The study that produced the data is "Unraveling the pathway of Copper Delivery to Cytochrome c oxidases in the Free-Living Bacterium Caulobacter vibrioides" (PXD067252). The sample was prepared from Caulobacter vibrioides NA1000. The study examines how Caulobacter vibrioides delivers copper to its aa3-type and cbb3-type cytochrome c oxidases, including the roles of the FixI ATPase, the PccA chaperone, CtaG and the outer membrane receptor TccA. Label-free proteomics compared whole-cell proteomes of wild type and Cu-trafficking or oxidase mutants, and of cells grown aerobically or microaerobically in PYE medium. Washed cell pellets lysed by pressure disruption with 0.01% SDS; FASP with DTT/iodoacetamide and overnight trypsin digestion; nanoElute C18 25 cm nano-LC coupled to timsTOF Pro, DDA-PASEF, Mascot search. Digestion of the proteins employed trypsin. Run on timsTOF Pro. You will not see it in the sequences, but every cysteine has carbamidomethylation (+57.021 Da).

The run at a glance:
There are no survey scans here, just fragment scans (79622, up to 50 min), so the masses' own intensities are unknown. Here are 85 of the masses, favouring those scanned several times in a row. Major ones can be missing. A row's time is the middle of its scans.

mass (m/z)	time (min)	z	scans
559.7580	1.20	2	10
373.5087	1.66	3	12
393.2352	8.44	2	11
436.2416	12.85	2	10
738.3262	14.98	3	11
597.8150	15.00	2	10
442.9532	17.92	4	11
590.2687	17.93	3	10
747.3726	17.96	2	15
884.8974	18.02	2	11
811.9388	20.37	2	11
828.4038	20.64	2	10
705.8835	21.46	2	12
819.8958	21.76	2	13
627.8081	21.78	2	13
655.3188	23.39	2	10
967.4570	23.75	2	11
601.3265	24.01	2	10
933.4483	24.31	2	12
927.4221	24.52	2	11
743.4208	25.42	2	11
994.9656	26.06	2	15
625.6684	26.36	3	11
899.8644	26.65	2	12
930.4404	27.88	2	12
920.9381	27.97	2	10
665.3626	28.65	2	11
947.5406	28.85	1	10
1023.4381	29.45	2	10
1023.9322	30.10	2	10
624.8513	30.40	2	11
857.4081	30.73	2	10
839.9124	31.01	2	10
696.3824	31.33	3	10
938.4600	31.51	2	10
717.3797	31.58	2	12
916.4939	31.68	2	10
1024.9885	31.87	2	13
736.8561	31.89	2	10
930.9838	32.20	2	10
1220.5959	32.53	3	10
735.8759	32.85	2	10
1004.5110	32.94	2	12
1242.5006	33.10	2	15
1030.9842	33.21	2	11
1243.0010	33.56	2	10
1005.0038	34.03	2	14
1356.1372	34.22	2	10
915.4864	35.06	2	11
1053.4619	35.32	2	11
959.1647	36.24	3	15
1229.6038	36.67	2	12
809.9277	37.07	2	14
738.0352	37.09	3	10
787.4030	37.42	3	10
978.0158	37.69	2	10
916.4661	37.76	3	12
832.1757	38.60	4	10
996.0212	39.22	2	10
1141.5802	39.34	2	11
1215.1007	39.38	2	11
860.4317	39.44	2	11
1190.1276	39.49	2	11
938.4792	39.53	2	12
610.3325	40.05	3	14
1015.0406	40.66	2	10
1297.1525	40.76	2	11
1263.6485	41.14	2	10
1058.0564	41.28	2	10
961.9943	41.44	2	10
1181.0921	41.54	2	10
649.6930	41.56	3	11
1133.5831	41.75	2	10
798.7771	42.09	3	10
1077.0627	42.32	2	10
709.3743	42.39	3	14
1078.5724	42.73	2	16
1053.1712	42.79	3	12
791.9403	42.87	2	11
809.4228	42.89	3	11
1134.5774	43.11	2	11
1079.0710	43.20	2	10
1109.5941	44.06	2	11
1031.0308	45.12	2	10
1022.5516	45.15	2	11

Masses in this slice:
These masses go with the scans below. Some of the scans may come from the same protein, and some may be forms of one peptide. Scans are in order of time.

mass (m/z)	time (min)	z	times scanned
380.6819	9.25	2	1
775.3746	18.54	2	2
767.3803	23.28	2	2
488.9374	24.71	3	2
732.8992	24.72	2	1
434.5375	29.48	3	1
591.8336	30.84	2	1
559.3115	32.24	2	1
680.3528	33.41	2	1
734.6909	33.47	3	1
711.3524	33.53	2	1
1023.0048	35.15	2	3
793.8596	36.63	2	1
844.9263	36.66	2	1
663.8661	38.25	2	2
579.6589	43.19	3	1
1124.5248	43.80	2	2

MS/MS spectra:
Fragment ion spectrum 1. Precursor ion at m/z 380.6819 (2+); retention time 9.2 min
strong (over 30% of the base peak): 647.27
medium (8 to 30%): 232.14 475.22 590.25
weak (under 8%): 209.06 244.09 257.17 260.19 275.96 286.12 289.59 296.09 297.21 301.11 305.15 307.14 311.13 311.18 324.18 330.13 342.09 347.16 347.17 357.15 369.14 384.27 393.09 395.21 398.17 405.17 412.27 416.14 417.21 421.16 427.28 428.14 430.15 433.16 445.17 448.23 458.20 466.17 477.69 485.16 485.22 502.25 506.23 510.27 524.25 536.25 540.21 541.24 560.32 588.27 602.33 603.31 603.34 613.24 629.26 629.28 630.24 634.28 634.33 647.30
Ranking:
1) IGDQDGR - 99%
Source protein: Major facilitator superfamily transporter (CCNA_00025, A0A0H3C3L7)
Annotated peaks: 232.14 (y2), 347.17 (y3), 475.22 (y4), 590.25 (y5), 647.27 (y6), 330.13 (y3-NH3), 458.20 (y4-NH3), 629.26 (y6-H2O), 630.24 (y6-NH3), 244.09 (DQ internal), 301.11 (GDQ internal)

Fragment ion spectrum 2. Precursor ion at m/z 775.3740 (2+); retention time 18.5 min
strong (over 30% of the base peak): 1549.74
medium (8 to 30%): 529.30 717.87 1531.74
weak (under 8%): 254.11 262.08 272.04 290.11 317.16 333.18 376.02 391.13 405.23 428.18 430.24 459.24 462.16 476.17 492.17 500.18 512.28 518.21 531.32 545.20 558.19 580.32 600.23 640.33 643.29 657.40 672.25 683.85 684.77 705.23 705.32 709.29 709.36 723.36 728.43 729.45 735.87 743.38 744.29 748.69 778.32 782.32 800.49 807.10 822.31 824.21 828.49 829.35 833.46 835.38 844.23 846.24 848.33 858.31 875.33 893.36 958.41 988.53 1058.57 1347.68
Ranking:
1) DAGM(+15.99)TACVAKPVSAR - 99%
Source protein: histidine kinase (CCNA_01777, A0A0H3C7D7)
Annotated peaks: 333.18 (y3), 529.30 (y5), 657.40 (y6), 728.43 (y7), 1058.57 (y10), 580.32 (y11++), 717.87 (y14++), 391.13 (b4), 492.17 (b5), 822.31 (b8), 893.36 (b9), 512.28 (y5-NH3), 709.36 (y14-NH3++), 545.20 (b6-H2O), 705.23 (b7-H2O), 829.35 (b9-CH4SO), 875.33 (b9-H2O), 743.38 (prec-CH4SO++), 1549.74 (prec)

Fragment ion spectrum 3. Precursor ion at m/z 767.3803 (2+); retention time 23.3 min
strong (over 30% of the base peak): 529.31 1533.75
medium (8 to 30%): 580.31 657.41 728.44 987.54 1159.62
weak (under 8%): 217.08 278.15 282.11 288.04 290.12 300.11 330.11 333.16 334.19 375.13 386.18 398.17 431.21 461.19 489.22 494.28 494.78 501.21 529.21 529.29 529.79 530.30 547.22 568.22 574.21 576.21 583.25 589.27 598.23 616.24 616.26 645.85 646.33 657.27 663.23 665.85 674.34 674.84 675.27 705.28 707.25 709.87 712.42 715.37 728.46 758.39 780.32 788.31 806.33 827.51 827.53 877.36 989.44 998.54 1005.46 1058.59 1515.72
Against scan 2, the neutral mass is about 15.99 Da lighter. Recurring here: that scan's y5, y6, y7, y10 and y11++. Moved by the same mass, divided by the ion's charge: scan 2's b8 to 806.33, b9 to 877.36, y14++ to 709.87.
Ranking:
1) DAGMTACVAKPVSAR - 99%
Source protein: histidine kinase (CCNA_01777, A0A0H3C7D7)
Annotated peaks: 529.31 (y5), 657.41 (y6), 728.44 (y7), 827.51 (y8), 987.54 (y9), 494.28 (y9++), 1058.59 (y10), 529.79 (y10++), 1159.62 (y11), 580.31 (y11++), 645.85 (y12++), 674.34 (y13++), 709.87 (y14++), 375.13 (b4), 547.22 (b6), 707.25 (b7), 806.33 (b8), 877.36 (b9), 1005.46 (b10), 529.21 (b6-H2O), 788.31 (b8-H2O), 758.39 (prec-H2O++), 1533.75 (prec), 290.12 (GMT internal), 494.78 (y9++ M+1)

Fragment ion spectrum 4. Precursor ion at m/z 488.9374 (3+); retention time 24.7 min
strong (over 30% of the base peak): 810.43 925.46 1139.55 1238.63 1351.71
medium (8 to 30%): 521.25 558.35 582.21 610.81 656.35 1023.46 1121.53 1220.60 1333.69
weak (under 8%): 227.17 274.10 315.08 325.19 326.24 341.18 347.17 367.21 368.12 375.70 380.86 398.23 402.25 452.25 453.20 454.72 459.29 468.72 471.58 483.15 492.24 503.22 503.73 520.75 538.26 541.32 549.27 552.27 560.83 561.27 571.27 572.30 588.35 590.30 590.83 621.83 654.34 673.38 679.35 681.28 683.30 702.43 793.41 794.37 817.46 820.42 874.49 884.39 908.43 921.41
Ranking:
1) ILVVDDHDINRR - 99%
Source protein: histidine kinase (CCNA_01777, A0A0H3C7D7)
Annotated peaks: 558.35 (y4), 673.38 (y5), 810.43 (y6), 925.46 (y7), 520.75 (y8++), 1139.55 (y9), 1238.63 (y10), 1351.71 (y11), 227.17 (b2), 326.24 (b3), 541.32 (y4-NH3), 656.35 (y5-NH3), 793.41 (y6-NH3), 908.43 (y7-NH3), 454.72 (y7-NH3++), 1023.46 (y8-NH3), 1121.53 (y9-H2O), 561.27 (y9-H2O++), 1220.60 (y10-H2O), 610.81 (y10-H2O++), 1333.69 (y11-H2O), 368.12 (DDH internal), 483.15 (DDHD internal)

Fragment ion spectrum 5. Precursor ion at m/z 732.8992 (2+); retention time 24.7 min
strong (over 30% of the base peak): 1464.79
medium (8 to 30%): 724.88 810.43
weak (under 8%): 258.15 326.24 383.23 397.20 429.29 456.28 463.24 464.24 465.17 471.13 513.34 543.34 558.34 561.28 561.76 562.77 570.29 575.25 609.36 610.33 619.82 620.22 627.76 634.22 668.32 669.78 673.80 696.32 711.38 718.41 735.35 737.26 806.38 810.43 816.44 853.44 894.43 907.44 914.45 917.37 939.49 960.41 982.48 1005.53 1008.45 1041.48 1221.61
The same neutral mass as scan 4, at another charge and at about the same time. The peaks in common include scan 4's b3, y4 and y6.
Ranking:
1) ILVVDDHDINRR - 90%
Source protein: histidine kinase (CCNA_01777, A0A0H3C7D7)
Annotated peaks: 558.34 (y4), 810.43 (y6), 463.24 (y7++), 570.29 (y9++), 619.82 (y10++), 326.24 (b3), 907.44 (b8), 397.20 (y6-NH3++), 561.28 (y9-H2O++), 561.76 (y9-NH3++), 1221.61 (y10-NH3), 1464.79 (prec)

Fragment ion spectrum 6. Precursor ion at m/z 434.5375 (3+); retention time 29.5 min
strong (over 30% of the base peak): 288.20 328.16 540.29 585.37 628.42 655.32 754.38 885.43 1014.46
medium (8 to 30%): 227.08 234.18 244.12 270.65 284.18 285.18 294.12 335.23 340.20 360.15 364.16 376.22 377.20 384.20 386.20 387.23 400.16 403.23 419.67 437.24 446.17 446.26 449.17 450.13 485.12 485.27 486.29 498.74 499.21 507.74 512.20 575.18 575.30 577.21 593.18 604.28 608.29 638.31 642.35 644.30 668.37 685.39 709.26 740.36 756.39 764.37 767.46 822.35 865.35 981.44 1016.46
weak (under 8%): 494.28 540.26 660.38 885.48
Ranking:
1) MGVEMVDHDLR - 99%
Source protein: histidine kinase (CCNA_01777, A0A0H3C7D7)
Annotated peaks: 288.20 (y2), 403.23 (y3), 540.29 (y4), 270.65 (y4++), 655.32 (y5), 328.16 (y5++), 754.38 (y6), 885.43 (y7), 1014.46 (y8), 507.74 (y8++), 386.20 (y3-NH3), 498.74 (y8-H2O++)

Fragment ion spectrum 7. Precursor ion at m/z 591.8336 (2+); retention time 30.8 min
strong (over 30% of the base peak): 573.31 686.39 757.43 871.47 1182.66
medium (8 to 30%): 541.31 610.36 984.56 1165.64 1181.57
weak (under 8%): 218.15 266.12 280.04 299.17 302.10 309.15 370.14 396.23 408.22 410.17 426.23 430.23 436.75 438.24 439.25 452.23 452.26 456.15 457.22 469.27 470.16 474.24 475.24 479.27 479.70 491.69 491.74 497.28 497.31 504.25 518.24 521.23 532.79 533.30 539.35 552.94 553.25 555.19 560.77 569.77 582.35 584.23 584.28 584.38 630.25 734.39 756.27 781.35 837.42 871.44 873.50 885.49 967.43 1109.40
Ranking:
1) TPINAIVNGAGR - 99%
Source protein: histidine kinase (CCNA_01777, A0A0H3C7D7)
Annotated peaks: 474.24 (y5), 573.31 (y6), 686.39 (y7), 757.43 (y8), 871.47 (y9), 984.56 (y10), 541.31 (y11++), 426.23 (b4), 497.28 (b5), 610.36 (b6), 457.22 (y5-NH3), 532.79 (y11-NH3++), 408.22 (b4-H2O), 479.27 (b5-H2O), 1182.66 (prec), 299.17 (INA internal)

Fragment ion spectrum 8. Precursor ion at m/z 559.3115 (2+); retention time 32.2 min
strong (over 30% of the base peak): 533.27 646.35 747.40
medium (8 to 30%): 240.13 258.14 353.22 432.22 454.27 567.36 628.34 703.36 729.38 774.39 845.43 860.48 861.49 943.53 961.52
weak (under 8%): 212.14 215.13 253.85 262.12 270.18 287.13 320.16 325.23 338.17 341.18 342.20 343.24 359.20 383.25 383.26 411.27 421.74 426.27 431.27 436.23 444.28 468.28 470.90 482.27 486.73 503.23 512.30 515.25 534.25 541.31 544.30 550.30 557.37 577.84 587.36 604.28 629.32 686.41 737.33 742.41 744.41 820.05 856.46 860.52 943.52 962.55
Ranking:
1) GVTLTLTGAER - 99%
Source protein: histidine kinase (CCNA_01777, A0A0H3C7D7)
Annotated peaks: 432.22 (y4), 533.27 (y5), 646.35 (y6), 747.40 (y7), 860.48 (y8), 961.52 (y9), 258.14 (b3), 686.41 (b7), 287.13 (y2-NH3), 628.34 (y6-H2O), 629.32 (y6-NH3), 729.38 (y7-H2O), 421.74 (y8-H2O++), 240.13 (b3-H2O), 353.22 (b4-H2O), 454.27 (b5-H2O), 550.30 (prec-H2O++), 861.49 (y8 M+1)

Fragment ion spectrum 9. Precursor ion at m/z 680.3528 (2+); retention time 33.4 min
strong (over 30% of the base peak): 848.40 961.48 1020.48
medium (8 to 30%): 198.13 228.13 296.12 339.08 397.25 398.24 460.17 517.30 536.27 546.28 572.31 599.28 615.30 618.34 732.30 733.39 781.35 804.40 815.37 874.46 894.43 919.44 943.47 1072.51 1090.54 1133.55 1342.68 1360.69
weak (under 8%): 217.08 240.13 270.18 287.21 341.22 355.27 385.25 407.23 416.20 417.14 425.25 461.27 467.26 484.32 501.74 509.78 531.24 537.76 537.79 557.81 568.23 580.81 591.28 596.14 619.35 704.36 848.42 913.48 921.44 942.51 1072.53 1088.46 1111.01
Ranking: no confident match
Several fragments fit a peptide of similar m/z: INLTDTADDIAAK (2+, m/z 680.85): 228.13 (b2), 341.22 (b3), 517.30 (y5), 919.44 (y9), 1020.48 (y10), 1072.51 (b10)

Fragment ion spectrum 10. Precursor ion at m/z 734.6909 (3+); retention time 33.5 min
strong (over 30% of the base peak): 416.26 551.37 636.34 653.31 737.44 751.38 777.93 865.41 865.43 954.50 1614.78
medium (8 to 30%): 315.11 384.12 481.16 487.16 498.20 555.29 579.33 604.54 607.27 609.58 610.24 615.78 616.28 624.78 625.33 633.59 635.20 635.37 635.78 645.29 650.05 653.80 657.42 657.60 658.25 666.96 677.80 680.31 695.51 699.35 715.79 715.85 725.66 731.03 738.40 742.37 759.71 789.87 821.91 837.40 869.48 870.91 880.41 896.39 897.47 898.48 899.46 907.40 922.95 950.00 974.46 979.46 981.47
Ranking:
1) RPVVVWCGPGDNGGDGYVAAR - 99%
Source protein: Bifunctional NAD(P)H-hydrate repair enzyme (nnrE, A0A0H3C9N6)
Annotated peaks: 416.26 (y4), 579.33 (y5), 636.34 (y6), 751.38 (y7), 865.41 (y9), 979.46 (y10), 624.78 (y13++), 653.31 (y14++), 551.37 (b5), 737.44 (b6), 897.47 (b7), 954.50 (b8), 615.78 (y13-H2O++), 616.28 (y13-NH3++), 869.48 (a7), 315.11 (CGP internal)

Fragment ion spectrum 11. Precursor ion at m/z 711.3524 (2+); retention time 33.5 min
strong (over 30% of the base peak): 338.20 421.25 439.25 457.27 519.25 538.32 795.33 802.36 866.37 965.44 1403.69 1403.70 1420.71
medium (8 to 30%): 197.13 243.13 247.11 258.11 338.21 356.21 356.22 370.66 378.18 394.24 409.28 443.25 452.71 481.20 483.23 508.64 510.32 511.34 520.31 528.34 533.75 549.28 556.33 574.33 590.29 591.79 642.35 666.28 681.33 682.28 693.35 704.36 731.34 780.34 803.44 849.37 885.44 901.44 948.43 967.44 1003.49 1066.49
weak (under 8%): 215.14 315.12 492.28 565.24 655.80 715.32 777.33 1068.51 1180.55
Ranking:
1) EILTVAEM(+15.99)AASDR - 99%
Source protein: Bifunctional NAD(P)H-hydrate repair enzyme (nnrE, A0A0H3C9N6)
Annotated peaks: 519.25 (y5), 666.28 (y6), 795.33 (y7), 866.37 (y8), 965.44 (y9), 1066.49 (y10), 533.75 (y10++), 590.29 (y11++), 243.13 (b2), 356.22 (b3), 457.27 (b4), 556.33 (b5), 731.34 (y7-CH4SO), 777.33 (y7-H2O), 901.44 (y9-CH4SO), 338.21 (b3-H2O), 439.25 (b4-H2O), 538.32 (b5-H2O), 885.44 (b8-H2O), 215.14 (a2), 528.34 (a5)

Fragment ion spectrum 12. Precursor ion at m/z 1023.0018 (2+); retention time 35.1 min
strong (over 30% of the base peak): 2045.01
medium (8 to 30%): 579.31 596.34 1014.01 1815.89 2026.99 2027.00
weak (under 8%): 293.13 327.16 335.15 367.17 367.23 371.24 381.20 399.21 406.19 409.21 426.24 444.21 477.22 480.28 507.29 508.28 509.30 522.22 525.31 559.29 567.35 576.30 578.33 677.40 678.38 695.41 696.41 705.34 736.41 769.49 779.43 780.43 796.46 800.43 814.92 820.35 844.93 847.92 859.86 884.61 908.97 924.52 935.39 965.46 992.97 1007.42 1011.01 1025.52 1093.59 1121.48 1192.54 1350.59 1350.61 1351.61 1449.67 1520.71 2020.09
Ranking:
1) QTPVVAVTGAVSDDEVAACR - 99%
Source protein: histidine kinase (CCNA_01777, A0A0H3C7D7)
Annotated peaks: 335.15 (y2), 406.19 (y3), 477.22 (y4), 576.30 (y5), 705.34 (y6), 820.35 (y7), 935.39 (y8), 1121.48 (y10), 1192.54 (y11), 1350.59 (y13), 1449.67 (y14), 1520.71 (y15), 1815.89 (y18), 327.16 (b3), 426.24 (b4), 525.31 (b5), 596.34 (b6), 695.41 (b7), 796.46 (b8), 924.52 (b10), 409.21 (b4-NH3), 507.29 (b5-H2O), 508.28 (b5-NH3), 578.33 (b6-H2O), 579.31 (b6-NH3), 677.40 (b7-H2O), 678.38 (b7-NH3), 779.43 (b8-NH3), 1093.59 (b12-NH3), 1014.01 (prec-H2O++), 2045.01 (prec), 567.35 (PVVAVT internal), 780.43 (b8-NH3 M+1)

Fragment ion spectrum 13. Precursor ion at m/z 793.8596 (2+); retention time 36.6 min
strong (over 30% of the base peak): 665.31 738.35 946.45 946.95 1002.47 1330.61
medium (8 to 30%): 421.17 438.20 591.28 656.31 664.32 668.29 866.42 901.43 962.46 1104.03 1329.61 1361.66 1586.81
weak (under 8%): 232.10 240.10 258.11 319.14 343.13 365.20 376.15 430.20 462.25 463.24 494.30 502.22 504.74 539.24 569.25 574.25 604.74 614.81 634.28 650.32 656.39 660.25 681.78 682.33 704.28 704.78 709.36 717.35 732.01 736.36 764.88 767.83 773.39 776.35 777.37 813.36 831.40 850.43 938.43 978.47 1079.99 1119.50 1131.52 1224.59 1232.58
Ranking:
1) EQPTETYFETWR - 99%
Source protein: glutathione-specific gamma-glutamylcyclotransferase (CCNA_02303, A0A0H3CAC2)
Annotated peaks: 462.25 (y3), 591.28 (y4), 738.35 (y5), 901.43 (y6), 1002.47 (y7), 1131.52 (y8), 1232.58 (y9), 1329.61 (y10), 665.31 (y10++), 258.11 (b2), 656.31 (y10-H2O++), 240.10 (b2-H2O), 438.20 (b4-H2O), 668.29 (b6-H2O)

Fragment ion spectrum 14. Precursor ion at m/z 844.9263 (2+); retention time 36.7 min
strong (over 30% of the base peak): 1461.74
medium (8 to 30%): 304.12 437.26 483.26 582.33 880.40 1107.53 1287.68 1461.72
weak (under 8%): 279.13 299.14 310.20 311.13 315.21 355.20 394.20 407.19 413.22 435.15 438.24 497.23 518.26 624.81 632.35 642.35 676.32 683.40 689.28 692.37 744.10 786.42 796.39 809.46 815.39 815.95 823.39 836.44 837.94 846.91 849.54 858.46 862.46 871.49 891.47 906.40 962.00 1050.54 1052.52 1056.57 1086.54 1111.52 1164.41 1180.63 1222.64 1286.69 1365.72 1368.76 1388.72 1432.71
Ranking:
1) VQPGSLGAVGFDDEGIK - 90%
Source protein: Zinc metalloprotease (CCNA_02914, A0A0H3CAA6)
Annotated peaks: 676.32 (y6), 823.39 (y7), 880.40 (y8), 1107.53 (y11), 1461.72 (y15), 582.33 (b6), 809.46 (b9), 692.37 (b8-H2O), 1111.52 (b12-NH3)

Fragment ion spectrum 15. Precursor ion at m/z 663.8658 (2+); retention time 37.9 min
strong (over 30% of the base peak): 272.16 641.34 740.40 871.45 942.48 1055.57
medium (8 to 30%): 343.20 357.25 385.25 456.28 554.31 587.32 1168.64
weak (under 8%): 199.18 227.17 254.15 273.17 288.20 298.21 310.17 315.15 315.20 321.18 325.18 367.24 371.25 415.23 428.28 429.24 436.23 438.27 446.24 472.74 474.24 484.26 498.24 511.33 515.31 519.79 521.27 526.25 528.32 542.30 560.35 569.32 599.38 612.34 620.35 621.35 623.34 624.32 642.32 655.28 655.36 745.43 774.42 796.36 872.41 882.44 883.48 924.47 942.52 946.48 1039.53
Ranking:
1) SALIAMVSHELR - 99%
Source protein: histidine kinase (CCNA_01777, A0A0H3C7D7)
Annotated peaks: 288.20 (y2), 554.31 (y4), 641.34 (y5), 740.40 (y6), 871.45 (y7), 436.23 (y7++), 942.48 (y8), 1055.57 (y9), 1168.64 (y10), 620.35 (y11++), 272.16 (b3), 385.25 (b4), 456.28 (b5), 587.32 (b6), 1039.53 (b10), 623.34 (y5-H2O), 624.32 (y5-NH3), 924.47 (y8-H2O), 254.15 (b3-H2O), 367.24 (b4-H2O), 438.27 (b5-H2O), 569.32 (b6-H2O), 357.25 (a4), 655.36 (prec-NH3++), 298.21 (ALI internal)

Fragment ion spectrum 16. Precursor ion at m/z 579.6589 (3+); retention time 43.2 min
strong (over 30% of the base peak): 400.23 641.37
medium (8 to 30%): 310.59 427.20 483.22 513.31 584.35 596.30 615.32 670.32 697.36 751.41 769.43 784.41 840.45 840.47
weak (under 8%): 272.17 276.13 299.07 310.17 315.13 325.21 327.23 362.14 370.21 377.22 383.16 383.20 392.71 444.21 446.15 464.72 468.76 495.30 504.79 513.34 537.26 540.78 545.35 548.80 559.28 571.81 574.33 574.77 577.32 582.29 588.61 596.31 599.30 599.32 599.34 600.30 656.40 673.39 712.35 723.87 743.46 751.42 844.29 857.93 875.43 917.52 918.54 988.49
Ranking:
1) ISVDQAVAIAQGALPGAR - 90%
Source protein: Iron-regulated membrane protein (CCNA_01860, A0A0H3C8Z2)
Annotated peaks: 400.23 (y4), 513.31 (y5), 584.35 (y6), 641.37 (y7), 769.43 (y8), 840.47 (y9), 784.41 (b8), 383.20 (y4-NH3), 468.76 (y10-NH3++), 596.30 (b6-H2O), 370.21 (QAVA internal)

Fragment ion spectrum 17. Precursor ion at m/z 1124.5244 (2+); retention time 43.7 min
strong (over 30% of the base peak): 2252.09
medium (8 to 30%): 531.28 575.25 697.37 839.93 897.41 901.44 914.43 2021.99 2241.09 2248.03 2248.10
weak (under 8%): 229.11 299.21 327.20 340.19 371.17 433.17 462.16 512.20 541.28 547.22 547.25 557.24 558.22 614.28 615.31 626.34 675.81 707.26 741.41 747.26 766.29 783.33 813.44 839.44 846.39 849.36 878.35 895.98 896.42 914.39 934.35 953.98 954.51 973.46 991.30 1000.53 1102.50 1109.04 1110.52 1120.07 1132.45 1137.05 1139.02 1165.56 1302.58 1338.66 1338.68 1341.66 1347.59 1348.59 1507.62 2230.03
Ranking: no confident match

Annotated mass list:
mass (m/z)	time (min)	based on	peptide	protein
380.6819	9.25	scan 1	IGDQDGR	Major facilitator superfamily transporter (A0A0H3C3L7)
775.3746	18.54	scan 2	DAGM(+15.99)TACVAKPVSAR	histidine kinase (A0A0H3C7D7)
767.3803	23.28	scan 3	DAGMTACVAKPVSAR	histidine kinase (A0A0H3C7D7)
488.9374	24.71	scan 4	ILVVDDHDINRR	histidine kinase (A0A0H3C7D7)
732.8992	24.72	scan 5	ILVVDDHDINRR	histidine kinase (A0A0H3C7D7)
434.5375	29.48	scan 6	MGVEMVDHDLR	histidine kinase (A0A0H3C7D7)
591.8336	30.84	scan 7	TPINAIVNGAGR	histidine kinase (A0A0H3C7D7)
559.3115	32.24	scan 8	GVTLTLTGAER	histidine kinase (A0A0H3C7D7)
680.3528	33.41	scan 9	unlabelled	-
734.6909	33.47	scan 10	RPVVVWCGPGDNGGDGYVAAR	nnrE
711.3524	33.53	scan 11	EILTVAEM(+15.99)AASDR	nnrE
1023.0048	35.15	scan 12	QTPVVAVTGAVSDDEVAACR	histidine kinase (A0A0H3C7D7)
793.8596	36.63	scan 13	EQPTETYFETWR	glutathione-specific gamma-glutamylcyclotransferase (A0A0H3CAC2)
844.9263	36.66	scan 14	VQPGSLGAVGFDDEGIK	Zinc metalloprotease (A0A0H3CAA6)
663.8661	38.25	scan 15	SALIAMVSHELR	histidine kinase (A0A0H3C7D7)
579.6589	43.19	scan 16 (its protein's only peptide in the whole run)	ISVDQAVAIAQGALPGAR	Iron-regulated membrane protein (A0A0H3C8Z2) (rests on one peptide)
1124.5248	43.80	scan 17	unlabelled	-

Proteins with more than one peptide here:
- Scans 2, 3, 4, 5, 6, 7, 8, 12 and 15: 7 peptides of histidine kinase (CCNA_01777, A0A0H3C7D7). These scans cover residues 205-228, 262-272, 290-300, 447-458 and 518-552 of its 560 residues.
- Scans 10 and 11: 2 peptides of Bifunctional NAD(P)H-hydrate repair enzyme (nnrE, A0A0H3C9N6). These scans cover residues 4-16 and 47-67 of its 483 residues.